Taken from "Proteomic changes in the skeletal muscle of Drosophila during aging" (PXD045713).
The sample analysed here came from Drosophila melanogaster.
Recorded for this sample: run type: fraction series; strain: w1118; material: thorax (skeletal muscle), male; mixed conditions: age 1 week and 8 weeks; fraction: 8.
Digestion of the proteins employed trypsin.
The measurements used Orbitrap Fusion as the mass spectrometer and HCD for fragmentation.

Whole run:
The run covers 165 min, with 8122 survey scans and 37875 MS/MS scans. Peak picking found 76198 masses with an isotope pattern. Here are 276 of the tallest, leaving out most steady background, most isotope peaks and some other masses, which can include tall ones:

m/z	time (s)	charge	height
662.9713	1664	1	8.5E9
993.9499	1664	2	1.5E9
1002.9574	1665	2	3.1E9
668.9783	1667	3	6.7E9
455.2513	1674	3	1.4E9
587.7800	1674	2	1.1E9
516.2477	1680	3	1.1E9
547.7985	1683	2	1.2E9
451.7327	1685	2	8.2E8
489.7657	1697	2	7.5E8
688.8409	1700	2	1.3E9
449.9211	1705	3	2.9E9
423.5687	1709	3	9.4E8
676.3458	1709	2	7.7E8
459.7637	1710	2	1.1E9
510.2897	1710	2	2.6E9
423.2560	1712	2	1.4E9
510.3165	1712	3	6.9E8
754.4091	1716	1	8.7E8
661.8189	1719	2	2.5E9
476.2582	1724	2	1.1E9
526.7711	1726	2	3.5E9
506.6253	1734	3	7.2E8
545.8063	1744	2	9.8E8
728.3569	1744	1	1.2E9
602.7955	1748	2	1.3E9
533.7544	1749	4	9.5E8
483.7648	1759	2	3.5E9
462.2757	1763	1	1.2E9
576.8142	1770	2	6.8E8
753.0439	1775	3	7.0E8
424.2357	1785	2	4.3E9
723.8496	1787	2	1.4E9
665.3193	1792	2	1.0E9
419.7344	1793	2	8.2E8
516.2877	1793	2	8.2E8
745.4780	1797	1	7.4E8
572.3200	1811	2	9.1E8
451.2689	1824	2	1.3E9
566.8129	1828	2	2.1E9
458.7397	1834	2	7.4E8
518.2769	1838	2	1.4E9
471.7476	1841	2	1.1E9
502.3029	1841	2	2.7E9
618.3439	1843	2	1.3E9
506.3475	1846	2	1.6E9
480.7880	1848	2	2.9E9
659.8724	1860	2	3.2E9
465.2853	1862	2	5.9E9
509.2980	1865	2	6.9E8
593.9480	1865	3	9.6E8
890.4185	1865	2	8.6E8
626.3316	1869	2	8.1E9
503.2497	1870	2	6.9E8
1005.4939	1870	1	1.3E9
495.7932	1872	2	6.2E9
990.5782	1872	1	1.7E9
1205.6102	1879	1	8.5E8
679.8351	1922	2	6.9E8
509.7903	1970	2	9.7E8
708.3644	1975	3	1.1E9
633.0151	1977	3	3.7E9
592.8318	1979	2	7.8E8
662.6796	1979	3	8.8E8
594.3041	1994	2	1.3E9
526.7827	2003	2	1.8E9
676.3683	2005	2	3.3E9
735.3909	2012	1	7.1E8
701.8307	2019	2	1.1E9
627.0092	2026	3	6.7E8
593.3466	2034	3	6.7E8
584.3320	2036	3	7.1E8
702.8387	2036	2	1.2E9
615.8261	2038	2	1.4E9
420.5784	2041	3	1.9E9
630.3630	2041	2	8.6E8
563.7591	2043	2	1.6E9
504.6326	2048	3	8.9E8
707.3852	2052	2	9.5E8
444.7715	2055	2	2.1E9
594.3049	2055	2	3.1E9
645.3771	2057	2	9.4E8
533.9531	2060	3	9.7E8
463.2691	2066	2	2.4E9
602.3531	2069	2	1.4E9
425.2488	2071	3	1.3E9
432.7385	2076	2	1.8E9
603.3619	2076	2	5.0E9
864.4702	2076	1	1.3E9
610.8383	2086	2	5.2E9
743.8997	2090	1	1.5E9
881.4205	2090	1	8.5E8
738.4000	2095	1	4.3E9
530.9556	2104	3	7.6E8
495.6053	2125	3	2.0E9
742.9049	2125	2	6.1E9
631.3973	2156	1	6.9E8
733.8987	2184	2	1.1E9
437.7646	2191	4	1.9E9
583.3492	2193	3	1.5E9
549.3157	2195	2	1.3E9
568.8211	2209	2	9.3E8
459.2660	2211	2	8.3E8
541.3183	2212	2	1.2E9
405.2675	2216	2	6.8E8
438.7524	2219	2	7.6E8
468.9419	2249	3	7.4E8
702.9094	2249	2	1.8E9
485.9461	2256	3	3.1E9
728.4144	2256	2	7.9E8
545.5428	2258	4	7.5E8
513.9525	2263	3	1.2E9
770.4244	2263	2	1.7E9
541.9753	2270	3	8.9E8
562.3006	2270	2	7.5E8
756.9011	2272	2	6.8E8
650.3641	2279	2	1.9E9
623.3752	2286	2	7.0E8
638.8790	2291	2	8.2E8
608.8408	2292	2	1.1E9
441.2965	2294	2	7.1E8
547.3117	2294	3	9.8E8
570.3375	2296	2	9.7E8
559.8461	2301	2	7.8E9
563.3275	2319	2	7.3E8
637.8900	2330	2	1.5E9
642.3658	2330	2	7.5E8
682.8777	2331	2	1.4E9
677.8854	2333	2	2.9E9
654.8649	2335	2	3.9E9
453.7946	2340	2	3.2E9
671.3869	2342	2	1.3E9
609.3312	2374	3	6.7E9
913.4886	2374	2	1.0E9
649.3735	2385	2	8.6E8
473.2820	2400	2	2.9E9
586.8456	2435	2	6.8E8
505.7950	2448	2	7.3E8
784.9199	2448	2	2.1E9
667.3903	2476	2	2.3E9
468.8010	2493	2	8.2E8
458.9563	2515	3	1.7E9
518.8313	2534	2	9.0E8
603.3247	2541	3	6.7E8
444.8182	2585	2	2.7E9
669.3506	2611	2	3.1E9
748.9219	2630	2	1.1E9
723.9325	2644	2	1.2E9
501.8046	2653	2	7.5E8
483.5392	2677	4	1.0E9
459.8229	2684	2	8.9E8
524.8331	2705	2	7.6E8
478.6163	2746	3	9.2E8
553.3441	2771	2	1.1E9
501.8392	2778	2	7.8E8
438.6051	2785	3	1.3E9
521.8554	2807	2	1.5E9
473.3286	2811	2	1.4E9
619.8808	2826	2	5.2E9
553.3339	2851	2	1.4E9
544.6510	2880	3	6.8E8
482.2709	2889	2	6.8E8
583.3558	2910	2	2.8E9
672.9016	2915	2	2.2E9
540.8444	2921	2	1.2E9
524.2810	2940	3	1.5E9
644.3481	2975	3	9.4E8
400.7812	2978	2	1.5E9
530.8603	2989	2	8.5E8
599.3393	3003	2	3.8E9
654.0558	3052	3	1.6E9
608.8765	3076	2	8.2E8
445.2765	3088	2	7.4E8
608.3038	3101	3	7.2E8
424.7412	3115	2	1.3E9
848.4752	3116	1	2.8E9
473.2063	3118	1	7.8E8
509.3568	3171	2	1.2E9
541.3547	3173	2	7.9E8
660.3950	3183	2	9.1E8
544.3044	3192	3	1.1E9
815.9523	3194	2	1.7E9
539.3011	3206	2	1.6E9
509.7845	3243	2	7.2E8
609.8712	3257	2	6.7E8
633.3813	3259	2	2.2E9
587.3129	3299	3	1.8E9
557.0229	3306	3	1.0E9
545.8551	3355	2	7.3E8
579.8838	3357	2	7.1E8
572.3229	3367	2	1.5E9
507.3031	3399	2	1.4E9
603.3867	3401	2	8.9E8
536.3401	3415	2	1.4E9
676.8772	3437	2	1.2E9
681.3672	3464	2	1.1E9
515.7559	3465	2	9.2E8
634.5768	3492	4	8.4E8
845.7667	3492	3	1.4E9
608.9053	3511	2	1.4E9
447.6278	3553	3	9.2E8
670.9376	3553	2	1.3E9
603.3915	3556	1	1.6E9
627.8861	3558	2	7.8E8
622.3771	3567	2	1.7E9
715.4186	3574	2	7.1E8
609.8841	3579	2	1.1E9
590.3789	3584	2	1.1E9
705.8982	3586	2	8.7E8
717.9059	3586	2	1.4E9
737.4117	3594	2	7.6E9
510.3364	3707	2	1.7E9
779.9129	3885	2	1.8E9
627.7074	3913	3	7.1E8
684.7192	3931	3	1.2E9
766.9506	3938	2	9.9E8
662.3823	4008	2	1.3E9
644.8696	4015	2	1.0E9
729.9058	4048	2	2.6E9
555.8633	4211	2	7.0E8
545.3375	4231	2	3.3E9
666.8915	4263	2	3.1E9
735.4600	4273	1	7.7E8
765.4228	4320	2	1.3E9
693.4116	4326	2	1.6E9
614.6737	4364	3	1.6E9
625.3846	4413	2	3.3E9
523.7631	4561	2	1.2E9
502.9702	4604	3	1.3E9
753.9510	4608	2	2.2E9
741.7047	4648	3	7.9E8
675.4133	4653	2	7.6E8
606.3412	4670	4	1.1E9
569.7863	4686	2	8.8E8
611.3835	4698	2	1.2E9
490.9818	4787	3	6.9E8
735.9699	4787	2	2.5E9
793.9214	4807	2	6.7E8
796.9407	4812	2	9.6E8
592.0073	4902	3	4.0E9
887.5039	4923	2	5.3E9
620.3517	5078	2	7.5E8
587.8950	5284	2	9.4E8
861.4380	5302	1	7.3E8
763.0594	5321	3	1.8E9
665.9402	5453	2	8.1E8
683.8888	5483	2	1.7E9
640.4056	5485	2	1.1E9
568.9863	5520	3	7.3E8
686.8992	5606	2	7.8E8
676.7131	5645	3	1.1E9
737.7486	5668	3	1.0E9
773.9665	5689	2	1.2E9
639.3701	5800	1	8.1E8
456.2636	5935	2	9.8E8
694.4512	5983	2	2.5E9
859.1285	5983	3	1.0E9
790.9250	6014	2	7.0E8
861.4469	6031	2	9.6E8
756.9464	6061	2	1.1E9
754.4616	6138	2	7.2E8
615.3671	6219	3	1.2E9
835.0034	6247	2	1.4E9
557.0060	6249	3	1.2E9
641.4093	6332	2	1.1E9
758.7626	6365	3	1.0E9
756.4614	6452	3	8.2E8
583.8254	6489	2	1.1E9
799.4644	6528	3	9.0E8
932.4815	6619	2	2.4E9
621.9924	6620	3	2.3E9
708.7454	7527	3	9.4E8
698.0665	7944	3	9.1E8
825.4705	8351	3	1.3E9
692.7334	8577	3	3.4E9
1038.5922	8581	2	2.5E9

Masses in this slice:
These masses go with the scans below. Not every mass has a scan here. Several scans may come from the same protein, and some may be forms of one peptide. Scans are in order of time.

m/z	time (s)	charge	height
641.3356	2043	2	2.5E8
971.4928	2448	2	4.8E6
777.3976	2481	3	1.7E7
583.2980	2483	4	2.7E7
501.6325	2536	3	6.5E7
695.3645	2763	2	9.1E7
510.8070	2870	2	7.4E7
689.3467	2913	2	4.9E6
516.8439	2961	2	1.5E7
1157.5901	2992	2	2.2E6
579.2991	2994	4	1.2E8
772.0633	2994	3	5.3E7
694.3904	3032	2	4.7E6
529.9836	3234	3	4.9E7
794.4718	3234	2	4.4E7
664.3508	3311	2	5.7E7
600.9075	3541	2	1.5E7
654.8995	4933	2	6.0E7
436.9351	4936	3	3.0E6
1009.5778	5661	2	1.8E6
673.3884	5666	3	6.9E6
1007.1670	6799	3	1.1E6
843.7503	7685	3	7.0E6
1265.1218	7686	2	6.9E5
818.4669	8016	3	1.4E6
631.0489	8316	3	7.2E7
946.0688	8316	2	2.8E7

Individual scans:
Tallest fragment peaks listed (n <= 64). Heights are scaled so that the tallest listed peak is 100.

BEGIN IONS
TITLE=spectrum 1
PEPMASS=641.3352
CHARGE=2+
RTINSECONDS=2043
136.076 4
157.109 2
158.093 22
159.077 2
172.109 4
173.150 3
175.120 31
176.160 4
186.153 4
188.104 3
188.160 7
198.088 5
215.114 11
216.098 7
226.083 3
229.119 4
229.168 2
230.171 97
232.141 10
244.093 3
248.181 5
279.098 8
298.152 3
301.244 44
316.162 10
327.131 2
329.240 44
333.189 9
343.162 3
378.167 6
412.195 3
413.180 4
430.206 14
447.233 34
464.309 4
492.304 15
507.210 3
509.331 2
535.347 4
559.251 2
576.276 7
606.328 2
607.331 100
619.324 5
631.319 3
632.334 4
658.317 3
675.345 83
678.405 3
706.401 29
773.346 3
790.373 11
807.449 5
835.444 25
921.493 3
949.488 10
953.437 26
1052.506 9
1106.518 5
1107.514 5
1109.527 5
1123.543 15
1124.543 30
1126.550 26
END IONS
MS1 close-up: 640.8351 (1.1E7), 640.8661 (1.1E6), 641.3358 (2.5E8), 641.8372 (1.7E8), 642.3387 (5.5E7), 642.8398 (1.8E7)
Rank 1: (tmt)-VYDVENTGR
How sure: very high, 99%
Protein: Calpain-A (CalpA, Q11002)
Peak labels:
m/z 607.33: b3
m/z 230.17: tag ion
m/z 675.35: y6
m/z 329.24: b1
m/z 301.24: a1
m/z 447.23: y4
m/z 175.12: y1
m/z 706.40: b4
m/z 953.44: y8
m/z 835.44: b5
m/z 158.09: y1-NH3
m/z 492.30: b2
m/z 430.21: y4-NH3
m/z 790.37: y7
m/z 215.11: y2-NH3
m/z 949.49: b6
m/z 316.16: y3-NH3
m/z 232.14: y2
m/z 333.19: y3
m/z 279.10: int. YD
m/z 576.28: y5
m/z 216.10: int. NT
m/z 378.17: int. YDV
m/z 807.45: a5
m/z 198.09: int. NT-H2O
m/z 632.33: precursor-H2O(2+)
m/z 464.31: a2
m/z 229.12: int. VE
m/z 136.08: imm. Y
m/z 226.08: int. EN-H2O
m/z 678.41: a4
m/z 773.35: y7-NH3
m/z 507.21: int. YDVE
m/z 244.09: int. EN
m/z 188.10: int. NT-CO
m/z 658.32: y6-NH3
m/z 343.16: int. VEN
m/z 921.49: a6
m/z 159.08: int. TG
m/z 157.11: y1-H2O
m/z 559.25: y5-NH3

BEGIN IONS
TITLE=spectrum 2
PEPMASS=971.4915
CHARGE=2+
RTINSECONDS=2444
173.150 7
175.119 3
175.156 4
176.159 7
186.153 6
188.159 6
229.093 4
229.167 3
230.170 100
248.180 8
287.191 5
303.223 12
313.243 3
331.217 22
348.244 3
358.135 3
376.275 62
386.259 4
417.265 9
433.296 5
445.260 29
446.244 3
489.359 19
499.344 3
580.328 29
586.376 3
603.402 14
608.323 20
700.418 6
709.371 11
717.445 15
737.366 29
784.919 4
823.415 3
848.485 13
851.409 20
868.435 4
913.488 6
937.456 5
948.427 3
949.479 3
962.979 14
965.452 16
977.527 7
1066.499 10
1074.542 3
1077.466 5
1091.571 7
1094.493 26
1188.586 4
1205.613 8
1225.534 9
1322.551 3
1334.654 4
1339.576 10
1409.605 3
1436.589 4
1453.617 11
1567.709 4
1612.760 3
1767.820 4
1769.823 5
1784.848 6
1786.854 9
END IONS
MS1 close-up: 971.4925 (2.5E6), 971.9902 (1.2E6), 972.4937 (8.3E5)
Rank 1: (tmt)-TNYEDNQNINMK(tmt)
How sure: very low, 30%
Close rivals: (tmt)-TNEYDNQNINMK(tmt) [very low, 30%]; (tmt)-TNEYNDQNINMK(tmt) [very low, 10%]
Peak labels, taking the likeliest candidate:
m/z 230.17: tag ion
m/z 376.28: y1
m/z 445.26: b2
m/z 737.37: b4
m/z 580.33: a3
m/z 1094.49: b7
m/z 331.22: b1
m/z 608.32: b3
m/z 962.98: precursor-NH3(2+)
m/z 848.49: y5
m/z 303.22: a1
m/z 709.37: a4
m/z 1066.50: a7
m/z 417.27: a2
m/z 1205.61: y8
m/z 1077.47: b7-NH3
m/z 1188.59: y8-NH3
m/z 1334.65: y9
m/z 358.14: int. DNQ
m/z 948.43: b6-H2O

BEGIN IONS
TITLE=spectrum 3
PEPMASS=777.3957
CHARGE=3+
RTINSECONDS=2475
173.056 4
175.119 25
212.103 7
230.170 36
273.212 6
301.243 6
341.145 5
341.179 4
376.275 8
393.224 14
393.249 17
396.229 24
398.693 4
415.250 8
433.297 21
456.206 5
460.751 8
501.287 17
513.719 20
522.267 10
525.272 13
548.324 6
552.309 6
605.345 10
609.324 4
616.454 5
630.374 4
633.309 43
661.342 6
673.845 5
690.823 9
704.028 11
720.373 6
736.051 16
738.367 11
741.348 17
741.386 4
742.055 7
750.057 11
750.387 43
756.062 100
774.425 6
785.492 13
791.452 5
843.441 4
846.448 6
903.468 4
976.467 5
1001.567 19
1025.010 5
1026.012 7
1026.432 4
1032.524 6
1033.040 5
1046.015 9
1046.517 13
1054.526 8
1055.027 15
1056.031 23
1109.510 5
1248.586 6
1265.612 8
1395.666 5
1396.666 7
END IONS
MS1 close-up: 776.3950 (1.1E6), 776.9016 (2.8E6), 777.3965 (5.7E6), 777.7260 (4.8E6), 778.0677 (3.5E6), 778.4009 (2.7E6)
Rank 1: (tmt)-M(ox)K(tmt)DTDSEEEIREAFR
How sure: very high, 99%
Protein: Calmodulin (Cam, P62152)
Peak labels:
m/z 756.06: precursor-CH4SO(3+)
m/z 633.31: y10(2+)
m/z 230.17: tag ion
m/z 175.12: y1
m/z 396.23: y6(2+)
m/z 1001.57: b5-CH4SO
m/z 741.35: y12(2+)
m/z 393.22: y3
m/z 785.49: b3-CH4SO
m/z 525.27: y8(2+)
m/z 522.27: y4
m/z 690.82: y11(2+)
m/z 460.75: y7(2+)
m/z 1265.61: y10
m/z 1248.59: y10-NH3
m/z 774.43: y6-NH3
m/z 661.34: y5-NH3
m/z 791.45: y6
m/z 903.47: y7-NH3

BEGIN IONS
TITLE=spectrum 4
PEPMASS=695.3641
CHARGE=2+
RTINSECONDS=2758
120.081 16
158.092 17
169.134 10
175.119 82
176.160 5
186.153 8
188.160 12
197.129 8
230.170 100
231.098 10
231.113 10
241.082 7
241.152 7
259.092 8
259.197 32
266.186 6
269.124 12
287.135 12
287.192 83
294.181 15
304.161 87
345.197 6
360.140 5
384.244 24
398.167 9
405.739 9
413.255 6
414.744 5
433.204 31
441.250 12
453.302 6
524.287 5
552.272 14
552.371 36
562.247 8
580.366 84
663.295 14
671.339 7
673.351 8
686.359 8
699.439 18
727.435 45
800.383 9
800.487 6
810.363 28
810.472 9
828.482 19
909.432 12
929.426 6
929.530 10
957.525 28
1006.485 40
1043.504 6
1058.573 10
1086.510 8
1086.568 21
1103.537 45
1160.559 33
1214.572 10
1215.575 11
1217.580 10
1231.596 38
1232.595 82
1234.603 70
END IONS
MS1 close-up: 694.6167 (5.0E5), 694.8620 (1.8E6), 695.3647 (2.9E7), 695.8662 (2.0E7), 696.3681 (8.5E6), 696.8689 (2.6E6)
Rank 1: (tmt)-GPPVFTEEER
How sure: very high, 99%
Protein: ethanolamine-phosphate cytidylyltransferase (Pect, Q9VK25)
Peak labels:
m/z 230.17: tag ion
m/z 304.16: y2
m/z 580.37: b4
m/z 287.19: b1
m/z 175.12: y1
m/z 1103.54: y9
m/z 727.44: b5
m/z 1006.49: y8
m/z 552.37: a4
m/z 259.20: a1
m/z 433.20: y3
m/z 810.36: y6
m/z 957.53: b7
m/z 384.24: b2
m/z 1086.57: b8
m/z 828.48: b6
m/z 699.44: a5
m/z 158.09: y1-NH3
m/z 120.08: imm. F
m/z 294.18: int. PPV
m/z 663.30: y5
m/z 552.27: y9(2+)
m/z 909.43: y7
m/z 441.25: int. PPVF
m/z 287.14: y2-NH3
m/z 231.10: int. TE
m/z 169.13: int. PV-CO
m/z 1058.57: a8
m/z 929.53: a7
m/z 810.47: b6-H2O
m/z 1086.51: y9-NH3
m/z 686.36: precursor-H2O(2+)
m/z 259.09: int. EE
m/z 562.25: y4
m/z 197.13: int. PV
m/z 671.34: int. PPVFTE
m/z 241.08: int. EE-H2O
m/z 453.30: a3
m/z 800.49: a6
m/z 360.14: int. TEE

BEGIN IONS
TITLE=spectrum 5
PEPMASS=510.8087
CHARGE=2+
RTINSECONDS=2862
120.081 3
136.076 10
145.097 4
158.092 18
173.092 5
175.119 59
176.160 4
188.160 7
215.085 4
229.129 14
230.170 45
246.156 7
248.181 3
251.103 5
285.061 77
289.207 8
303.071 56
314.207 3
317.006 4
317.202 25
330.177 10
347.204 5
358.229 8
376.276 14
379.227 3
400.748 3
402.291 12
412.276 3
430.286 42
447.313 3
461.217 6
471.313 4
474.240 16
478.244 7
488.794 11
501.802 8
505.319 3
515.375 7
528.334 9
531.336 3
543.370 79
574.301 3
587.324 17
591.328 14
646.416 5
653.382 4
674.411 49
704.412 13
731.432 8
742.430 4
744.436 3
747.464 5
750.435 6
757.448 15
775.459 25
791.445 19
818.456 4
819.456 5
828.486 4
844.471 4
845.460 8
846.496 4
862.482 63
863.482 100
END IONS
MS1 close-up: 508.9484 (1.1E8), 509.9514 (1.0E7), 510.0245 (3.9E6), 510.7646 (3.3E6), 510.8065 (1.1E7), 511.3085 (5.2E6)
Rank 1: (tmt)-SILMTAR
How sure: very high, 99%
Protein: AT21115p (GstD9-RA, E4NKK7)
Peak labels:
m/z 543.37: b3
m/z 175.12: y1
m/z 674.41: b4
m/z 230.17: tag ion
m/z 430.29: b2
m/z 775.46: b5
m/z 317.20: b1
m/z 158.09: y1-NH3
m/z 757.45: b5-H2O
m/z 591.33: y5
m/z 229.13: y2-NH3
m/z 704.41: y6
m/z 402.29: a2
m/z 330.18: y3-NH3
m/z 501.80: precursor-H2O(2+)
m/z 289.21: a1
m/z 478.24: y4
m/z 246.16: y2
m/z 515.38: a3
m/z 461.22: y4-NH3
m/z 173.09: int. TA
m/z 347.20: y3
m/z 747.46: a5
m/z 646.42: a4
m/z 846.50: b6
m/z 828.49: b6-H2O
m/z 145.10: int. TA-CO
m/z 412.28: b2-H2O
m/z 574.30: y5-NH3

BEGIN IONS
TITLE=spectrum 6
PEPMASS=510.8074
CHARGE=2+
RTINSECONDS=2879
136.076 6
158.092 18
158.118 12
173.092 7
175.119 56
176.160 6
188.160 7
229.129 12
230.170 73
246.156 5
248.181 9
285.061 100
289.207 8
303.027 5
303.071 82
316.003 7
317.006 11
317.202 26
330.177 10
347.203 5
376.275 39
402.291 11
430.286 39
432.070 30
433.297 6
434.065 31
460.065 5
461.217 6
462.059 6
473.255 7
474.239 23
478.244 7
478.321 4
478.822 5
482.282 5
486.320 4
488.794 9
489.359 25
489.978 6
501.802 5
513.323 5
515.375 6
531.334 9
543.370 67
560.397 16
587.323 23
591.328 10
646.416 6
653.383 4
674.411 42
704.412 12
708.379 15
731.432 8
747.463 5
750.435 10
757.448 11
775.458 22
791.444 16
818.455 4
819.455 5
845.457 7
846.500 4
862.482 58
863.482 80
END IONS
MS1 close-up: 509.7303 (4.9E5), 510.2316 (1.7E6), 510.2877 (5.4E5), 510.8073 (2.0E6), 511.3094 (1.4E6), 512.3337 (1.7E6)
Same precursor as scan 5 and at about the same time. Shared peaks include that scan's b5, b6, y1, y2, y3, y4, y5 and y6.
Rank 1: (tmt)-SILMTAR
How sure: very high, 99%
Protein: AT21115p (GstD9-RA, E4NKK7)
Peak labels:
m/z 230.17: tag ion
m/z 543.37: b3
m/z 175.12: y1
m/z 674.41: b4
m/z 430.29: b2
m/z 317.20: b1
m/z 775.46: b5
m/z 158.09: y1-NH3
m/z 229.13: y2-NH3
m/z 704.41: y6
m/z 402.29: a2
m/z 757.45: b5-H2O
m/z 591.33: y5
m/z 330.18: y3-NH3
m/z 289.21: a1
m/z 478.24: y4
m/z 461.22: y4-NH3
m/z 646.42: a4
m/z 515.38: a3
m/z 246.16: y2
m/z 501.80: precursor-H2O(2+)
m/z 747.46: a5
m/z 347.20: y3
m/z 846.50: b6

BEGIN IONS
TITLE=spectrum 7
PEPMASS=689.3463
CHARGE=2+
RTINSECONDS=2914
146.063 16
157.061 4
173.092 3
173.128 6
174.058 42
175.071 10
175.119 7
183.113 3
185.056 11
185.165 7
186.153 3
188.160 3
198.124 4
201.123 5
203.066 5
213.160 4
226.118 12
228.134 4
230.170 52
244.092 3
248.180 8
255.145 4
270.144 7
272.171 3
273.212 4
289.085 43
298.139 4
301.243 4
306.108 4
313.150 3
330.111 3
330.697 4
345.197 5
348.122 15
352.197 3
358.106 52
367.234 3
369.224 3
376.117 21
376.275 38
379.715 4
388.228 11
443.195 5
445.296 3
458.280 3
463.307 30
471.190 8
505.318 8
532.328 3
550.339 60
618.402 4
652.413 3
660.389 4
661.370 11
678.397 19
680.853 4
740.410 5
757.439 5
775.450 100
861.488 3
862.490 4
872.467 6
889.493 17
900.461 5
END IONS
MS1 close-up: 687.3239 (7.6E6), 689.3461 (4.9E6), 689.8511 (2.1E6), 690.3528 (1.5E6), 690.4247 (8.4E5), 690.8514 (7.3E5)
Rank 1: (ac)-MDSLNPQSSK(tmt)
How sure: very high, 99%
Protein: Uncharacterized protein, isoform A (anon-EST:fe2A9, Q59DP4)
Peak labels:
m/z 775.45: y5
m/z 550.34: y3
m/z 358.11: b3-H2O
m/z 230.17: tag ion
m/z 289.09: b2
m/z 174.06: b1
m/z 376.28: y1
m/z 463.31: y2
m/z 376.12: b3
m/z 678.40: y4
m/z 889.49: y6
m/z 146.06: a1
m/z 348.12: a3
m/z 226.12: int. PQ
m/z 661.37: y4-NH3
m/z 388.23: y5(2+)
m/z 185.06: int. DS-H2O
m/z 175.07: int. SS
m/z 471.19: b4-H2O
m/z 173.13: int. SL-CO
m/z 872.47: y6-NH3
m/z 203.07: int. DS
m/z 201.12: int. SL
m/z 757.44: y5-H2O
m/z 379.72: y5-NH3(2+)
m/z 228.13: int. LN
m/z 660.39: y4-H2O
m/z 198.12: int. PQ-CO
m/z 157.06: int. SS-H2O
m/z 532.33: y3-H2O
m/z 313.15: int. PQS
m/z 183.11: int. SL-H2O
m/z 445.30: y2-H2O

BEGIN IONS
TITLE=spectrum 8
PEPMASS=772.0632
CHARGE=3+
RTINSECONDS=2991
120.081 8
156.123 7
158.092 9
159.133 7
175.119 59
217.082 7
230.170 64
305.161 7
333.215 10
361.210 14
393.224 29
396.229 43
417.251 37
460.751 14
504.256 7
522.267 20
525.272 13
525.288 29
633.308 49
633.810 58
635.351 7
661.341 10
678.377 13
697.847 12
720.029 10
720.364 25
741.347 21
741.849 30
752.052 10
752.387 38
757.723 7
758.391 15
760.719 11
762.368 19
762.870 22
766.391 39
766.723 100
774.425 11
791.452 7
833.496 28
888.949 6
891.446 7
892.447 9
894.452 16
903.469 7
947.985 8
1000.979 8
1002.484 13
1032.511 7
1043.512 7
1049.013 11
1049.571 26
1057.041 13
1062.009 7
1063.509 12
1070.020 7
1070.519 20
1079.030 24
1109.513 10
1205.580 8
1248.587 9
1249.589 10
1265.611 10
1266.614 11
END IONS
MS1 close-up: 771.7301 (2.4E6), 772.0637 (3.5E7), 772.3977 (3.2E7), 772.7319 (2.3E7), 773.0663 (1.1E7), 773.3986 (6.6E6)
Compared with scan 3, this peptide measures about 16.00 Da lighter. Shared peaks include that scan's y4, y6, y6(2+), y7(2+), y8(2+), y10, y10(2+) and y12(2+).
Rank 1: (tmt)-MK(tmt)DTDSEEEIREAFR
How sure: very high, 99%
Protein: Calmodulin (Cam, P62152)
Peak labels:
m/z 766.72: precursor-NH3(3+) 13C
m/z 230.17: tag ion
m/z 175.12: y1
m/z 633.81: y10(2+) 13C
m/z 633.31: y10(2+)
m/z 396.23: y6(2+)
m/z 766.39: precursor-NH3(3+)
m/z 417.25: b3(2+)
m/z 741.85: y12(2+) 13C
m/z 393.22: y3
m/z 525.29: b5(2+)
m/z 833.50: b3
m/z 1049.57: b5
m/z 762.87: b9(2+) 13C
m/z 741.35: y12(2+)
m/z 522.27: y4
m/z 762.37: b9(2+)
m/z 361.21: b1
m/z 460.75: y7(2+)
m/z 525.27: y8(2+)
m/z 697.85: b8(2+)
m/z 774.43: y6-NH3
m/z 1266.61: y10 13C
m/z 1265.61: y10
m/z 661.34: y5-NH3
m/z 1249.59: y10-NH3 13C
m/z 333.22: a1
m/z 158.09: y1-NH3
m/z 1248.59: y10-NH3
m/z 120.08: imm. F
m/z 217.08: int. DT
m/z 305.16: y2-NH3
m/z 1032.51: y8-NH3
m/z 504.26: y4-H2O
m/z 791.45: y6
m/z 903.47: y7-NH3

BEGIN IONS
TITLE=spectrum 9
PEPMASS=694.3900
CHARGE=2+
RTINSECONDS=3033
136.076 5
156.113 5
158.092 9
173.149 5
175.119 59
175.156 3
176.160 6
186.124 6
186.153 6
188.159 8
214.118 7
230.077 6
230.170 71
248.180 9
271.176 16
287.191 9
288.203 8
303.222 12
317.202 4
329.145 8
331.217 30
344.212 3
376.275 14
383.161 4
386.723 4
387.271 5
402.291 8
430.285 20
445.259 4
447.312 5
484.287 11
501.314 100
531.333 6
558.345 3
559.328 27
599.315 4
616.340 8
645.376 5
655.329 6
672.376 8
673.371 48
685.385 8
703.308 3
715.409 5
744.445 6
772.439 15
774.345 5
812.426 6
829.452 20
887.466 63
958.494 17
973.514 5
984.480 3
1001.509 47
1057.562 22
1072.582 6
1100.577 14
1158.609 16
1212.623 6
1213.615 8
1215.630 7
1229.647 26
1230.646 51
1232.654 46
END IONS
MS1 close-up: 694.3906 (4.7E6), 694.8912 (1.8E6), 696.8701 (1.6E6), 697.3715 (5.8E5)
Rank 1: (tmt)-TVENVDNVLR
How sure: very high, 99%
Protein: Gamma-tubulin complex component (Q5BIB1)
Peak labels:
m/z 501.31: y4
m/z 230.17: tag ion
m/z 887.47: b6
m/z 175.12: y1
m/z 673.37: b4
m/z 1001.51: b7
m/z 331.22: b1
m/z 559.33: b3
m/z 1057.56: y9
m/z 430.29: b2
m/z 829.45: y7
m/z 958.49: y8
m/z 271.18: y2-NH3
m/z 772.44: b5
m/z 1100.58: b8
m/z 303.22: a1
m/z 484.29: y4-NH3
m/z 158.09: y1-NH3
m/z 288.20: y2
m/z 402.29: a2
m/z 685.39: precursor-H2O(2+)
m/z 616.34: y5
m/z 329.15: int. NVD
m/z 214.12: int. NV
m/z 531.33: a3
m/z 744.45: a5
m/z 230.08: int. DN
m/z 1072.58: a8
m/z 812.43: y7-NH3
m/z 186.12: int. NV-CO
m/z 973.51: a7
m/z 387.27: y3
m/z 715.41: y6
m/z 645.38: a4
m/z 599.32: y5-NH3
m/z 984.48: b7-NH3

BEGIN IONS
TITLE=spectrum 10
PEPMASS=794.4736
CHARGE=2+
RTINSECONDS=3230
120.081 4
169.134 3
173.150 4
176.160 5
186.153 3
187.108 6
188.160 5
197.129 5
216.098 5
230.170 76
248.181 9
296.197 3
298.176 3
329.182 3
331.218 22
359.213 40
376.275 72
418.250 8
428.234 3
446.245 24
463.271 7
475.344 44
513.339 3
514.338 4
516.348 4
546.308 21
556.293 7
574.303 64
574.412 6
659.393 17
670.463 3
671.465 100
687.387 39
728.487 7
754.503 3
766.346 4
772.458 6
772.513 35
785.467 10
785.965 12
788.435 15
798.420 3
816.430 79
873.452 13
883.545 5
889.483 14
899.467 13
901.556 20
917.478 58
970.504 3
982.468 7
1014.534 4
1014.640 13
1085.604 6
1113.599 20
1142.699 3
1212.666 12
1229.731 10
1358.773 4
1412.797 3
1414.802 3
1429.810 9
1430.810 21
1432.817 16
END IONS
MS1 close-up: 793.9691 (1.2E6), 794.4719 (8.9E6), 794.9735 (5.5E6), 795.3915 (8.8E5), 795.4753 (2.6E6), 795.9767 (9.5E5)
Rank 1: (tmt)-ESQLETPVVK(tmt)
How sure: very high, 99%
Protein: Ubiquitin fusion degradation protein 1 homolog (Ufd1, Q9VTF9)
Peak labels:
m/z 671.47: y4
m/z 816.43: b5
m/z 230.17: tag ion
m/z 376.28: y1
m/z 574.30: b3
m/z 917.48: b6
m/z 475.34: y2
m/z 359.21: b1
m/z 687.39: b4
m/z 772.51: y5
m/z 446.25: b2
m/z 331.22: a1
m/z 546.31: a3
m/z 1113.60: b8
m/z 901.56: y6
m/z 659.39: a4
m/z 788.44: a5
m/z 889.48: a6
m/z 1014.64: y7
m/z 899.47: b6-H2O
m/z 785.97: precursor-NH3(2+)
m/z 1212.67: b9
m/z 785.47: precursor-H2O(2+)
m/z 1229.73: y9
m/z 418.25: a2
m/z 556.29: b3-H2O
m/z 1085.60: a8
m/z 574.41: y3
m/z 197.13: int. PV
m/z 883.55: y6-H2O
m/z 216.10: int. SQ
m/z 1014.53: b7
m/z 169.13: int. PV-CO
m/z 1142.70: y8
m/z 298.18: int. TPV
m/z 296.20: int. PVV
m/z 798.42: b5-H2O
m/z 329.18: int. SQL
m/z 428.23: b2-H2O
m/z 754.50: y5-H2O

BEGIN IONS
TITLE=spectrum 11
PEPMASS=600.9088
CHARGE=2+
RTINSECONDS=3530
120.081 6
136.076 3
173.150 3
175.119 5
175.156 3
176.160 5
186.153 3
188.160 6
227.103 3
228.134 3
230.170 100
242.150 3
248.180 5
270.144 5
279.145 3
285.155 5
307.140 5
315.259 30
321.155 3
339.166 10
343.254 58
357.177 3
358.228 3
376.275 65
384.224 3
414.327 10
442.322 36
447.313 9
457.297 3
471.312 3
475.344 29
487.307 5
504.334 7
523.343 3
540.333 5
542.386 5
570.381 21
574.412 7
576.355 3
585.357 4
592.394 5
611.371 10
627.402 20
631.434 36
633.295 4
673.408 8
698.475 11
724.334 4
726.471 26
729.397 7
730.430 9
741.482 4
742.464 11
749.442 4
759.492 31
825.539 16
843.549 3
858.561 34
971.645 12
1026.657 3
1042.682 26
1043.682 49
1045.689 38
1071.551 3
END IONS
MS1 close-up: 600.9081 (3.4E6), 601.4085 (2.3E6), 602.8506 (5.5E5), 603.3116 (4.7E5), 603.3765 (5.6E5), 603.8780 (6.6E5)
Rank 1: (tmt)-LVQGVVK(tmt)
How sure: very high, 99%
Protein: Nedd8-activating enzyme E1 catalytic subunit (Uba3, Q9V6U8)
Peak labels:
m/z 230.17: tag ion
m/z 376.28: y1
m/z 343.25: b1
m/z 442.32: b2
m/z 631.43: y4
m/z 858.56: y6
m/z 759.49: y5
m/z 315.26: a1
m/z 475.34: y2
m/z 726.47: b5
m/z 570.38: b3
m/z 627.40: b4
m/z 825.54: b6
m/z 742.46: y5-NH3
m/z 698.48: a5
m/z 414.33: a2
m/z 574.41: y3
m/z 592.39: precursor-NH3(2+)
m/z 542.39: a3
m/z 285.16: int. VQG
m/z 384.22: int. VQGV
m/z 228.13: int. VQ

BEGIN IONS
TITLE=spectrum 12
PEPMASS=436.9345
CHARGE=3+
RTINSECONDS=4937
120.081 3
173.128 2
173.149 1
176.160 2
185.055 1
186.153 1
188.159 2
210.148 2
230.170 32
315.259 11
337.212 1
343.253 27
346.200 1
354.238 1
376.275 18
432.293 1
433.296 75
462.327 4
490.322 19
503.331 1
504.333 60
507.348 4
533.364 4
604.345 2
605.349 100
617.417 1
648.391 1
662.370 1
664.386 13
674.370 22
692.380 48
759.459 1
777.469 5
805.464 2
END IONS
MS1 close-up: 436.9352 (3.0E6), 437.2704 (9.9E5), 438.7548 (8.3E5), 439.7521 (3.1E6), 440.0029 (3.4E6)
Rank 1: (tmt)-LFDSIAGK(tmt)
How sure: very high, 99%
Protein: Calpain-A (CalpA, Q11002)
Peak labels:
m/z 605.35: b3
m/z 433.30: y2
m/z 504.33: y3
m/z 692.38: b4
m/z 230.17: tag ion
m/z 343.25: b1
m/z 674.37: b4-H2O
m/z 490.32: b2
m/z 376.28: y1
m/z 664.39: a4
m/z 315.26: a1
m/z 777.47: a5
m/z 462.33: a2
m/z 120.08: imm. F
m/z 805.46: b5
m/z 617.42: y4

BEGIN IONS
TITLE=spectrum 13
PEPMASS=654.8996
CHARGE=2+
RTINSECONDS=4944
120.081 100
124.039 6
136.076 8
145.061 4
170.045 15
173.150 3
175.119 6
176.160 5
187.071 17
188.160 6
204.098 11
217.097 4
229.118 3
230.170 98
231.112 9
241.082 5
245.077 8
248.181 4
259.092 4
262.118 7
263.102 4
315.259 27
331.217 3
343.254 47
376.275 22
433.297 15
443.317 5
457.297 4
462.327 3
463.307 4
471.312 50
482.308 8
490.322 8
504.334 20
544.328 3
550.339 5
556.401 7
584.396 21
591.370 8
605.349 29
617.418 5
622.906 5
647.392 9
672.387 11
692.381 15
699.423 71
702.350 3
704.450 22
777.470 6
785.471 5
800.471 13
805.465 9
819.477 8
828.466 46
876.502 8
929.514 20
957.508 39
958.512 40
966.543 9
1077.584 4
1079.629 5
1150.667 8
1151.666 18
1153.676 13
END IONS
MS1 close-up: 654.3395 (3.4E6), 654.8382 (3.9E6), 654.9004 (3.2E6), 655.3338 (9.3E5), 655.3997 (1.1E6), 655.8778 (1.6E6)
The same neutral mass as scan 12, in a different charge state and at about the same time. Shared peaks include that scan's b2, b3, b4, b5, y1, y2, y3 and y4.
Rank 1: (tmt)-LFDSIAGK(tmt)
How sure: very high, 99%
Protein: Calpain-A (CalpA, Q11002)
Peak labels:
m/z 120.08: imm. F
m/z 230.17: tag ion
m/z 343.25: b1
m/z 605.35: b3
m/z 315.26: a1
m/z 704.45: y5
m/z 376.28: y1
m/z 504.33: y3
m/z 433.30: y2
m/z 692.38: b4
m/z 805.47: b5
m/z 966.54: y7
m/z 876.50: b6
m/z 819.48: y6
m/z 490.32: b2
m/z 777.47: a5
m/z 617.42: y4
m/z 462.33: a2

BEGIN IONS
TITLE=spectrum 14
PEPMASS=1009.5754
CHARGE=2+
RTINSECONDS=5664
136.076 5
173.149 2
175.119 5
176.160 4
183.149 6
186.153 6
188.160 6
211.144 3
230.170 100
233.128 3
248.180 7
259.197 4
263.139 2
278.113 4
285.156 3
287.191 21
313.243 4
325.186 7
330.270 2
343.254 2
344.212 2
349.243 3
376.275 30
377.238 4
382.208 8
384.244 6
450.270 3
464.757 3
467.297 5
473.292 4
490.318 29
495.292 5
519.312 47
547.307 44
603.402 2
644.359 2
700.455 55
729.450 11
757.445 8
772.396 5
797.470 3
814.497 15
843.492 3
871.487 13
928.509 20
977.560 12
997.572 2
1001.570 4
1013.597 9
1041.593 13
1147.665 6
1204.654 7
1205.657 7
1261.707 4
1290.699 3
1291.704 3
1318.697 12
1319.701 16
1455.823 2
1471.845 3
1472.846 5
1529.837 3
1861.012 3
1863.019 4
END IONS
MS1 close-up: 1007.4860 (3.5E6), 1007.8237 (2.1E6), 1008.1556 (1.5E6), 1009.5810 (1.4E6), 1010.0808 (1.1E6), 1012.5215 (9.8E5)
Rank 1: (tmt)-GPYPLNGIYNPINK(tmt)
How sure: very high, 99%
Protein: 6-pyruvoyl tetrahydrobiopterin synthase (pr, P48611)
Peak labels:
m/z 230.17: tag ion
m/z 700.46: y4
m/z 519.31: a3
m/z 547.31: b3
m/z 376.28: y1
m/z 490.32: y2
m/z 287.19: b1
m/z 928.51: b7
m/z 1319.70: b10 13C
m/z 814.50: y5
m/z 1041.59: b8
m/z 871.49: b6
m/z 1318.70: b10
m/z 977.56: y6
m/z 729.45: a5
m/z 1013.60: a8
m/z 757.45: b5
m/z 382.21: int. PLNG
m/z 1205.66: b9 13C
m/z 325.19: int. PLN
m/z 1204.65: b9
m/z 384.24: b2
m/z 183.15: int. PL-CO
m/z 1147.67: y8
m/z 1472.85: y11 13C
m/z 136.08: imm. Y
m/z 495.29: int. PLNGI
m/z 473.29: y2-NH3
m/z 259.20: a1
m/z 278.11: int. YN
m/z 1261.71: y9
m/z 211.14: int. PL
m/z 797.47: y5-NH3
m/z 1291.70: a10 13C
m/z 1471.85: y11
m/z 285.16: int. LNG
m/z 843.49: a6
m/z 1290.70: a10
m/z 603.40: y3
m/z 644.36: b4

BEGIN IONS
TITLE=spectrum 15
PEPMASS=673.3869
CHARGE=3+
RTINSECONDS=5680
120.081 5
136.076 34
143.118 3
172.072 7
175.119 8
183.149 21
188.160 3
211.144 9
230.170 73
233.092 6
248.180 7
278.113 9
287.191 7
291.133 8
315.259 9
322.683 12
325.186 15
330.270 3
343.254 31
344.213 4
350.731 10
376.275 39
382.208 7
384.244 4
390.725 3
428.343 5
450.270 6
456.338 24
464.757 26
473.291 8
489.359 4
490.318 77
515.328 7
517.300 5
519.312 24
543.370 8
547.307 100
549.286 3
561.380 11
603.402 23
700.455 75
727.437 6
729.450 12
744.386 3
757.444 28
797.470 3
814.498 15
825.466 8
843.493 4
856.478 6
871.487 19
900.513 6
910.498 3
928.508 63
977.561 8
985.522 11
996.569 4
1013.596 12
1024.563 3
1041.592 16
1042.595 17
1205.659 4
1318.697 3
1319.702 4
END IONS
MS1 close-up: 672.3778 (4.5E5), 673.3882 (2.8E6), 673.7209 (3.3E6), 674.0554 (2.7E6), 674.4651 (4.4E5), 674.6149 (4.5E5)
Same neutral mass as scan 14, in a different charge state and at about the same time. The peaks in common include that scan's b8, b10, y1, y2, y3, y4, y5 and y6.
Rank 1: (tmt)-GPYPLNGIYNPINK(tmt)
How sure: very high, 99%
Protein: 6-pyruvoyl tetrahydrobiopterin synthase (pr, P48611)
Peak labels:
m/z 547.31: b3
m/z 490.32: y2
m/z 700.46: y4
m/z 230.17: tag ion
m/z 928.51: b7
m/z 376.28: y1
m/z 136.08: imm. Y
m/z 757.44: b5
m/z 519.31: a3
m/z 603.40: y3
m/z 183.15: int. PL-CO
m/z 871.49: b6
m/z 1042.60: b8 13C
m/z 1041.59: b8
m/z 325.19: int. PLN
m/z 814.50: y5
m/z 1013.60: a8
m/z 729.45: a5
m/z 350.73: y4(2+)
m/z 278.11: int. YN
m/z 211.14: int. PL
m/z 977.56: y6
m/z 473.29: y2-NH3
m/z 287.19: b1
m/z 172.07: int. NG
m/z 382.21: int. PLNG
m/z 900.51: a7
m/z 1319.70: b10 13C
m/z 843.49: a6
m/z 384.24: b2
m/z 910.50: b7-H2O
m/z 1318.70: b10
m/z 1024.56: b8-NH3
m/z 797.47: y5-NH3

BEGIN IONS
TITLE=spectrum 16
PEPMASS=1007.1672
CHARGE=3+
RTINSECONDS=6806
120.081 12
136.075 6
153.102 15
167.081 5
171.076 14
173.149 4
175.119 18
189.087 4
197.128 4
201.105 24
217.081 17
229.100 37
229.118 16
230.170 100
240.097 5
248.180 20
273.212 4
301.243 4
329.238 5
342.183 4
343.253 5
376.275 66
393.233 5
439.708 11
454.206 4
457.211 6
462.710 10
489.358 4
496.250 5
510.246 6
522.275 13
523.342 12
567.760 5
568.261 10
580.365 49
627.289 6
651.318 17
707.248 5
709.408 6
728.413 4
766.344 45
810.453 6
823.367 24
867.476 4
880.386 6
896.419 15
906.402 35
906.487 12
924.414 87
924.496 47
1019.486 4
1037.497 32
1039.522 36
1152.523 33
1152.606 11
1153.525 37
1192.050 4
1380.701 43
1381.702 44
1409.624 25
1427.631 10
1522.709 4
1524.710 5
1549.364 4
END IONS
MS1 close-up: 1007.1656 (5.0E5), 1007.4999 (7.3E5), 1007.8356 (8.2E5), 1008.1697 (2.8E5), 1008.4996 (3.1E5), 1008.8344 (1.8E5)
Rank 1: (tmt)-YEEDGTIDTSSIVPMIDGGTEGFK(tmt)
How sure: very high, 99%
Protein: Nedd8-activating enzyme E1 catalytic subunit (Uba3, Q9V6U8)
Peak labels:
m/z 230.17: tag ion
m/z 924.41: b6
m/z 376.28: y1
m/z 580.37: y3
m/z 924.50: y7
m/z 766.34: b4
m/z 1381.70: y11 13C
m/z 1380.70: y11
m/z 229.10: int. PM
m/z 1153.53: b8 13C
m/z 1039.52: y8
m/z 906.40: b6-H2O
m/z 1152.52: b8
m/z 1037.50: b7
m/z 1409.62: b11-H2O
m/z 201.11: int. PM-CO
m/z 823.37: b5
m/z 651.32: b3
m/z 217.08: int. DT
m/z 229.12: int. ID
m/z 896.42: a6
m/z 171.08: int. TS-H2O
m/z 522.28: b2
m/z 120.08: imm. F
m/z 523.34: y2
m/z 906.49: y7-H2O
m/z 1152.61: y9
m/z 1427.63: b11
m/z 810.45: y5
m/z 136.08: imm. Y
m/z 709.41: y4
m/z 457.21: int. PMID
m/z 393.23: b1
m/z 1522.71: b12-H2O
m/z 867.48: y6
m/z 197.13: int. VP
m/z 1019.49: b7-H2O
m/z 342.18: int. PMI
m/z 189.09: int. TS

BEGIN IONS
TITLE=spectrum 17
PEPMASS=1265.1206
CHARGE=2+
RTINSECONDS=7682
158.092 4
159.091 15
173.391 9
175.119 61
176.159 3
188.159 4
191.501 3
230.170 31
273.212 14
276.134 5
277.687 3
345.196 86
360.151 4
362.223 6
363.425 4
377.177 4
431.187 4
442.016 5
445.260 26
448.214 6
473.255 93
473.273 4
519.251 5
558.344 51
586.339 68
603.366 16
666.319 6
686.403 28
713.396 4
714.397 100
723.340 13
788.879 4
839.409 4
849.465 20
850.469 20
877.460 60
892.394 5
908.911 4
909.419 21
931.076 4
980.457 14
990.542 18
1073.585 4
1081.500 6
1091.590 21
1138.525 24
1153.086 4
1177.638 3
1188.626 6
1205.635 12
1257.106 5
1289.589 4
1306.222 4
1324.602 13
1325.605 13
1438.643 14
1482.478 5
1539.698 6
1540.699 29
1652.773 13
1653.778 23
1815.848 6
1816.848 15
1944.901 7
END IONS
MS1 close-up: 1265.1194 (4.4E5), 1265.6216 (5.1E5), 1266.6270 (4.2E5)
Rank 1: (tmt)-DQLQYLTNWGTAWGFAASDR
How sure: very high, 99%
Protein: Alpha-amylase B (Amy-d, P81641) (or a close relative)
Peak labels:
m/z 714.40: b4
m/z 473.26: b2
m/z 345.20: b1
m/z 586.34: b3
m/z 175.12: y1
m/z 877.46: b5
m/z 558.34: a3
m/z 230.17: tag ion
m/z 686.40: a4
m/z 445.26: a2
m/z 1138.53: y11
m/z 1653.78: y15 13C
m/z 1091.59: b7
m/z 909.42: y8
m/z 850.47: a5 13C
m/z 849.47: a5
m/z 990.54: b6
m/z 159.09: imm. W
m/z 980.46: y9
m/z 1438.64: y13
m/z 723.34: y7
m/z 1325.61: y12 13C
m/z 1652.77: y15
m/z 1324.60: y12
m/z 1205.64: b8
m/z 1815.85: y16
m/z 1081.50: y10
m/z 1539.70: y14
m/z 448.21: y4
m/z 666.32: y6
m/z 892.39: y8-NH3
m/z 519.25: y5
m/z 276.13: int. GFA
m/z 1073.59: b7-H2O
m/z 158.09: y1-NH3
m/z 360.15: y3-NH3
m/z 431.19: y4-NH3
m/z 377.18: y3
m/z 1177.64: a8

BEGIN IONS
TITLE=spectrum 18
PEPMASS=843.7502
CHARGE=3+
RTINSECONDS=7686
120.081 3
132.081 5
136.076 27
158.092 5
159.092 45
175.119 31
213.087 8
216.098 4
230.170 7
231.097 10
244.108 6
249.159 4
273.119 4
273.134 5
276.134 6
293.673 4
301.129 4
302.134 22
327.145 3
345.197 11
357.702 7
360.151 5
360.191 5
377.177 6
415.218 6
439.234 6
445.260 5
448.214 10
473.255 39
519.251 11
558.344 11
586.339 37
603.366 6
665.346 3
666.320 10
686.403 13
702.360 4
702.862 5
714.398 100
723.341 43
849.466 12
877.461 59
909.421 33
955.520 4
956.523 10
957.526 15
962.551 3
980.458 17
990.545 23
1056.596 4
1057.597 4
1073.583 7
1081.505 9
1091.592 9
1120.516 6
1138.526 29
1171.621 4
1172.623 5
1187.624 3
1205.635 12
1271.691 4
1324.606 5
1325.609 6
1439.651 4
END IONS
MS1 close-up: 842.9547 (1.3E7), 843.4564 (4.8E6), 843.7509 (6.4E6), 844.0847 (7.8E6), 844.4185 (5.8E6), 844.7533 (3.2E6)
Same neutral mass as scan 17, at another charge and at about the same time. The peaks in common include that scan's y5, y6, y7, y8, y9, y10, y11 and y12.
Rank 1: (tmt)-DQLQYLTNWGTAWGFAASDR
How sure: very high, 99%
Protein: Alpha-amylase B (Amy-d, P81641) (or a close relative)
Peak labels:
m/z 714.40: b4
m/z 877.46: b5
m/z 159.09: imm. W
m/z 723.34: y7
m/z 473.26: b2
m/z 586.34: b3
m/z 909.42: y8
m/z 175.12: y1
m/z 1138.53: y11
m/z 136.08: imm. Y
m/z 990.55: b6
m/z 980.46: y9
m/z 686.40: a4
m/z 849.47: a5
m/z 1205.64: b8
m/z 345.20: b1
m/z 519.25: y5
m/z 558.34: a3
m/z 448.21: y4
m/z 666.32: y6
m/z 1081.51: y10
m/z 1091.59: b7
m/z 230.17: tag ion
m/z 1073.58: b7-H2O
m/z 377.18: y3
m/z 1325.61: y12 13C
m/z 1120.52: y11-H2O
m/z 276.13: int. GFA
m/z 244.11: int. WG
m/z 445.26: a2
m/z 360.15: y3-NH3
m/z 1324.61: y12
m/z 273.13: int. NW-CO
m/z 158.09: y1-NH3
m/z 273.12: y2-NH3
m/z 301.13: int. NW
m/z 216.10: y4-NH3(2+)
m/z 962.55: a6
m/z 1187.62: b8-H2O
m/z 120.08: imm. F

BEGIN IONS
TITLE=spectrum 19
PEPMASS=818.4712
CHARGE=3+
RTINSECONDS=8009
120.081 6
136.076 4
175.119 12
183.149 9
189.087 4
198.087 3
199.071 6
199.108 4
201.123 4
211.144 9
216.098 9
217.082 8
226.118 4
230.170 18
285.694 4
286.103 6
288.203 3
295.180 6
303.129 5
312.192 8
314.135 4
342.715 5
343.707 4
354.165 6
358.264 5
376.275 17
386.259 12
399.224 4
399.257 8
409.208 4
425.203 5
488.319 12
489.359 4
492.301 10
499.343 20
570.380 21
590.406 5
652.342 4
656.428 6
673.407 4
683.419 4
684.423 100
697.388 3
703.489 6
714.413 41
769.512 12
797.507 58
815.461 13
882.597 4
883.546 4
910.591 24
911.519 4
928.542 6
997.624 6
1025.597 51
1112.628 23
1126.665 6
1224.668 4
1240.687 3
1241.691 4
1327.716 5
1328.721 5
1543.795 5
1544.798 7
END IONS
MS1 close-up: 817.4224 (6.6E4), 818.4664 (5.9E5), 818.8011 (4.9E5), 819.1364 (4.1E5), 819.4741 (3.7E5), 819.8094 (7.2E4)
Rank 1: (tmt)-GVLANLISESQSPLTPESIIR
How sure: high, 90%
Protein: Gamma-tubulin complex component (Q5BIB1)
Peak labels:
m/z 684.42: b5
m/z 797.51: b6
m/z 1025.60: y9
m/z 714.41: y6
m/z 910.59: b7
m/z 1112.63: y10
m/z 570.38: b4
m/z 499.34: b3
m/z 230.17: tag ion
m/z 815.46: y7
m/z 488.32: y4
m/z 175.12: y1
m/z 386.26: b2
m/z 769.51: a6
m/z 216.10: int. SQ
m/z 183.15: int. PL-CO
m/z 211.14: int. PL
m/z 312.19: int. PLT
m/z 217.08: int. SE
m/z 1544.80: y14 13C
m/z 1126.67: b9
m/z 199.07: int. SE-H2O
m/z 656.43: a5
m/z 997.62: b8
m/z 928.54: y8
m/z 358.26: a2
m/z 1543.80: y14
m/z 1328.72: y12 13C
m/z 303.13: int. SQS
m/z 1327.72: y12
m/z 314.14: int. PES
m/z 189.09: int. SE-CO
m/z 201.12: int. IS
m/z 911.52: y8-NH3
m/z 399.22: int. SPLT
m/z 882.60: a7
m/z 199.11: int. TP
m/z 1241.69: y11 13C
m/z 198.09: int. SQ-H2O
m/z 1240.69: y11
m/z 288.20: y2
m/z 697.39: y6-NH3

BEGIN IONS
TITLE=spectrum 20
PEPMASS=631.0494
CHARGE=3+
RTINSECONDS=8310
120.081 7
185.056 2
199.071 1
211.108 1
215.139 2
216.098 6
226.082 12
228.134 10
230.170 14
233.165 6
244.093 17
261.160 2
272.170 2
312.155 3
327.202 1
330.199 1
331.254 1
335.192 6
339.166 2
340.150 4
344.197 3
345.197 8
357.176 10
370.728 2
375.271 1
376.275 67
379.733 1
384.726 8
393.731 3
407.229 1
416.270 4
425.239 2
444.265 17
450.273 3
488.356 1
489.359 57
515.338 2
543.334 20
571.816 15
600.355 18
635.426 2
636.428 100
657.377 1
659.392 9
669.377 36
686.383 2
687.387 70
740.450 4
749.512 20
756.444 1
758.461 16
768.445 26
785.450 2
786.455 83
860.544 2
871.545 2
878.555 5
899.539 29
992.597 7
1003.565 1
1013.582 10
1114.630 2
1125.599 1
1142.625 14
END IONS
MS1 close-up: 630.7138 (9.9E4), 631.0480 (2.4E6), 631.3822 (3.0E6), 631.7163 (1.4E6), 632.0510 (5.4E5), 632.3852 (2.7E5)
Rank 1: (tmt)-DVVGSVINEIFIK(tmt)
How sure: very high, 99%
Protein: Calpain-A (CalpA, Q11002)
Peak labels:
m/z 636.43: y3
m/z 786.46: b6
m/z 687.39: b5
m/z 376.28: y1
m/z 489.36: y2
m/z 669.38: b5-H2O
m/z 899.54: b7
m/z 768.45: b6-H2O
m/z 749.51: y4
m/z 543.33: b3
m/z 600.36: b4
m/z 244.09: int. NE
m/z 444.27: b2
m/z 758.46: a6
m/z 1142.63: b9
m/z 230.17: tag ion
m/z 226.08: int. NE-H2O
m/z 228.13: int. IN
m/z 1013.58: b8
m/z 357.18: int. INE
m/z 659.39: a5
m/z 345.20: b1
m/z 992.60: y6
m/z 120.08: imm. F
m/z 233.17: int. IF-CO
m/z 216.10: int. NE-CO
m/z 878.56: y5
m/z 416.27: a2
m/z 450.27: y10(3+)
m/z 1114.63: a9
m/z 515.34: a3
m/z 261.16: int. IF
m/z 871.55: a7
m/z 860.54: y5-H2O
m/z 339.17: int. INE-H2O
m/z 1125.60: b9-NH3
m/z 327.20: int. VIN

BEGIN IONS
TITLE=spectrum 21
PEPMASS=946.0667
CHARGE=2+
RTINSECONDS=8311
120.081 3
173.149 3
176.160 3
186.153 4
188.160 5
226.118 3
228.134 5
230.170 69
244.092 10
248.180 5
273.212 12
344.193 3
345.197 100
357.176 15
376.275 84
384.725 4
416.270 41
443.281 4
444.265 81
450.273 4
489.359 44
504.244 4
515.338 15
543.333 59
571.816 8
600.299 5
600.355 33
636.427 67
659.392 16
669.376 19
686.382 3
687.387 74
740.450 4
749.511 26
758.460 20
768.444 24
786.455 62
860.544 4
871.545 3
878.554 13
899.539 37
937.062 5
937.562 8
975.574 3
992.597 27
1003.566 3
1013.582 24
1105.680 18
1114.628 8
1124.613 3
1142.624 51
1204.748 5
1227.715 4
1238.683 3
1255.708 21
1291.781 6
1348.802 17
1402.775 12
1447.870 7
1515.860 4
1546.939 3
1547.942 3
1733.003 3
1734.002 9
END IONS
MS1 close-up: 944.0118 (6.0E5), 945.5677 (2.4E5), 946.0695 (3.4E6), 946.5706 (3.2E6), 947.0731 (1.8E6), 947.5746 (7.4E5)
Same neutral mass as scan 20, in a different charge state and at about the same time. Shared peaks include that scan's b8, b9, y1, y2, y3, y4, y5 and y6.
Rank 1: (tmt)-DVVGSVINEIFIK(tmt)
How sure: very high, 99%
Protein: Calpain-A (CalpA, Q11002)
Peak labels:
m/z 345.20: b1
m/z 376.28: y1
m/z 444.27: b2
m/z 687.39: b5
m/z 230.17: tag ion
m/z 636.43: y3
m/z 786.46: b6
m/z 543.33: b3
m/z 1142.62: b9
m/z 489.36: y2
m/z 416.27: a2
m/z 899.54: b7
m/z 600.36: b4
m/z 992.60: y6
m/z 749.51: y4
m/z 768.44: b6-H2O
m/z 1013.58: b8
m/z 1255.71: b10
m/z 758.46: a6
m/z 669.38: b5-H2O
m/z 1105.68: y7
m/z 1348.80: y10
m/z 659.39: a5
m/z 357.18: int. INE
m/z 515.34: a3
m/z 878.55: y5
m/z 1402.78: b11
m/z 244.09: int. NE
m/z 1114.63: a9
m/z 937.56: precursor-NH3(2+)
m/z 1447.87: y11
m/z 1291.78: y9
m/z 228.13: int. IN
m/z 1204.75: y8
m/z 937.06: precursor-H2O(2+)
m/z 504.24: int. NEIF
m/z 860.54: y5-H2O
m/z 1515.86: b12
m/z 1227.72: a10
m/z 1547.94: y12 13C
m/z 120.08: imm. F
m/z 871.55: a7
m/z 1546.94: y12
m/z 1238.68: b10-NH3
m/z 1124.61: b9-H2O
m/z 975.57: y6-NH3

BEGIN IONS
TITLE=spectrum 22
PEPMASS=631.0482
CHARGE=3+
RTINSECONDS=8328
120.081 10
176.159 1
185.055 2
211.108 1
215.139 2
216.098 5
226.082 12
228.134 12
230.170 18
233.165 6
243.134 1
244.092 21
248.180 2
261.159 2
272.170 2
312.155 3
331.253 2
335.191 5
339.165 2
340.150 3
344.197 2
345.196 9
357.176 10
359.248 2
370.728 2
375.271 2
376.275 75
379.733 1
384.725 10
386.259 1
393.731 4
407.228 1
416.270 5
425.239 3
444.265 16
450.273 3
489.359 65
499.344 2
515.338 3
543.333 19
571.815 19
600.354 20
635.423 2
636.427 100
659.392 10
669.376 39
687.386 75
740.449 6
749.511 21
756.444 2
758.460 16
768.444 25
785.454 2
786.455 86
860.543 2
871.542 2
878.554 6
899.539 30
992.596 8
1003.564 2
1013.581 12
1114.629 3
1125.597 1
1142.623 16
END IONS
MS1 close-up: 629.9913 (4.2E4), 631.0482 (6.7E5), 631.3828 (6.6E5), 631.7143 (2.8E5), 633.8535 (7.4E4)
The same precursor as scan 20 and at about the same time. Shared peaks include that scan's b9, y1, y2, y3, y4, y5, y6 and y10(3+).
Rank 1: (tmt)-DVVGSVINEIFIK(tmt)
How sure: very high, 99%
Protein: Calpain-A (CalpA, Q11002)
Peak labels:
m/z 636.43: y3
m/z 786.46: b6
m/z 376.28: y1
m/z 687.39: b5
m/z 489.36: y2
m/z 669.38: b5-H2O
m/z 899.54: b7
m/z 768.44: b6-H2O
m/z 749.51: y4
m/z 244.09: int. NE
m/z 600.35: b4
m/z 543.33: b3
m/z 230.17: tag ion
m/z 444.27: b2
m/z 758.46: a6
m/z 1142.62: b9
m/z 228.13: int. IN
m/z 226.08: int. NE-H2O
m/z 1013.58: b8
m/z 357.18: int. INE
m/z 659.39: a5
m/z 120.08: imm. F
m/z 345.20: b1
m/z 992.60: y6
m/z 878.55: y5
m/z 233.17: int. IF-CO
m/z 416.27: a2
m/z 216.10: int. NE-CO
m/z 450.27: y10(3+)
m/z 1114.63: a9
m/z 515.34: a3
m/z 215.14: int. EI-CO
m/z 261.16: int. IF
m/z 359.25: y1-NH3
m/z 339.17: int. INE-H2O
m/z 871.54: a7
m/z 860.54: y5-H2O
m/z 1125.60: b9-NH3
m/z 243.13: int. EI

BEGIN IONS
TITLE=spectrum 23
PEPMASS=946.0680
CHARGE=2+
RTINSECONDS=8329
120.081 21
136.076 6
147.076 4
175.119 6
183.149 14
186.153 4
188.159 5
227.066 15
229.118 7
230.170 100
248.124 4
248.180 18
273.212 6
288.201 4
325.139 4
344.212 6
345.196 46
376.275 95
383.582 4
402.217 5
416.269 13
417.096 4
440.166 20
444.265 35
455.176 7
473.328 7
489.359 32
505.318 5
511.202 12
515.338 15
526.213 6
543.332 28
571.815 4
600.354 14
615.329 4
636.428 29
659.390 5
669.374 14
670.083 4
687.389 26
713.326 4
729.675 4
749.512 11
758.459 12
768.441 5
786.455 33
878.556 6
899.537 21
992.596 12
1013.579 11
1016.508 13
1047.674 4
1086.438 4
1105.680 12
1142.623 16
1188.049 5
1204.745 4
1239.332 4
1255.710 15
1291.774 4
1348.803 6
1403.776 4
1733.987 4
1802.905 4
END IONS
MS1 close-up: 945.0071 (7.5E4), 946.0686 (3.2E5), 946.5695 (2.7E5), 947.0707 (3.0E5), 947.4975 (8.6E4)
The same neutral mass as scan 22, in a different charge state and at about the same time. The peaks in common include scan 22's b8, b9, y1, y2, y3, y4, y5 and y6.
Rank 1: (tmt)-DVVGSVINEIFIK(tmt)
How sure: very high, 99%
Protein: Calpain-A (CalpA, Q11002)
Peak labels:
m/z 230.17: tag ion
m/z 376.28: y1
m/z 345.20: b1
m/z 444.27: b2
m/z 786.46: b6
m/z 489.36: y2
m/z 636.43: y3
m/z 543.33: b3
m/z 687.39: b5
m/z 120.08: imm. F
m/z 899.54: b7
m/z 1142.62: b9
m/z 515.34: a3
m/z 1255.71: b10
m/z 600.35: b4
m/z 669.37: b5-H2O
m/z 416.27: a2
m/z 992.60: y6
m/z 1105.68: y7
m/z 758.46: a6
m/z 749.51: y4
m/z 1013.58: b8
m/z 1348.80: y10
m/z 878.56: y5
m/z 768.44: b6-H2O
m/z 659.39: a5
m/z 1291.77: y9
m/z 1204.75: y8

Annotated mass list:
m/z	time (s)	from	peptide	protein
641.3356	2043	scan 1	(tmt)-VYDVENTGR	CalpA
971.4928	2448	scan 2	(tmt)-TNYEDNQNINMK(tmt) (only a guess)	-
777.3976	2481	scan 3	(tmt)-M(ox)K(tmt)DTDSEEEIREAFR	Cam
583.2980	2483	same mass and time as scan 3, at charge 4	(tmt)-M(ox)K(tmt)DTDSEEEIREAFR	Cam
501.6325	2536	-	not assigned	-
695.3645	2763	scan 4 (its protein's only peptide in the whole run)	(tmt)-GPPVFTEEER	Pect (rests on one peptide)
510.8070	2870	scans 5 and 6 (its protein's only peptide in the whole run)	(tmt)-SILMTAR	GstD9-RA (rests on one peptide)
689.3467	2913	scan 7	(ac)-MDSLNPQSSK(tmt)	anon-EST:fe2A9
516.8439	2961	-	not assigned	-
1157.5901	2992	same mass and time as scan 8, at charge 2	(tmt)-MK(tmt)DTDSEEEIREAFR	Cam
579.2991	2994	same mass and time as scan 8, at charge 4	(tmt)-MK(tmt)DTDSEEEIREAFR	Cam
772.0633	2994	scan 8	(tmt)-MK(tmt)DTDSEEEIREAFR	Cam
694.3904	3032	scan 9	(tmt)-TVENVDNVLR	Gamma-tubulin complex component (Q5BIB1)
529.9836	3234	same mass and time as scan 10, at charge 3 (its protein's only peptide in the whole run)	(tmt)-ESQLETPVVK(tmt)	Ufd1 (rests on one peptide)
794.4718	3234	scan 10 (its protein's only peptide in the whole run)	(tmt)-ESQLETPVVK(tmt)	Ufd1 (rests on one peptide)
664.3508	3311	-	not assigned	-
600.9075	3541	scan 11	(tmt)-LVQGVVK(tmt)	Uba3
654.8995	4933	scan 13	(tmt)-LFDSIAGK(tmt)	CalpA
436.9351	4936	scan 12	(tmt)-LFDSIAGK(tmt)	CalpA
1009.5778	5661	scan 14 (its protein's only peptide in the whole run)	(tmt)-GPYPLNGIYNPINK(tmt)	pr (rests on one peptide)
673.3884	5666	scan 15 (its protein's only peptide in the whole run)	(tmt)-GPYPLNGIYNPINK(tmt)	pr (rests on one peptide)
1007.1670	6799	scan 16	(tmt)-YEEDGTIDTSSIVPMIDGGTEGFK(tmt)	Uba3
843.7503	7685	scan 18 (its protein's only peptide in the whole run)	(tmt)-DQLQYLTNWGTAWGFAASDR	Amy-d (or a close relative) (rests on one peptide)
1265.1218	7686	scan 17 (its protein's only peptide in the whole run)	(tmt)-DQLQYLTNWGTAWGFAASDR	Amy-d (or a close relative) (rests on one peptide)
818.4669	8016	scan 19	(tmt)-GVLANLISESQSPLTPESIIR	Gamma-tubulin complex component (Q5BIB1)
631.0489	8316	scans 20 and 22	(tmt)-DVVGSVINEIFIK(tmt)	CalpA
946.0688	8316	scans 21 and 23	(tmt)-DVVGSVINEIFIK(tmt)	CalpA

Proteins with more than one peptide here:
- Scans 1, 12, 13, 20, 21, 22 and 23: 3 peptides of Calpain-A (CalpA, Q11002). These scans cover residues 29-41, 588-595 and 740-748 of its 828 residues.
- Scans 9 and 19: 2 peptides of Gamma-tubulin complex component (Q5BIB1). These scans cover residues 9-29 and 772-781 of its 833 residues.
- Scans 11 and 16: 2 peptides of Nedd8-activating enzyme E1 catalytic subunit (Uba3, Q9V6U8). These scans cover residues 164-187 and 279-285 of its 450 residues.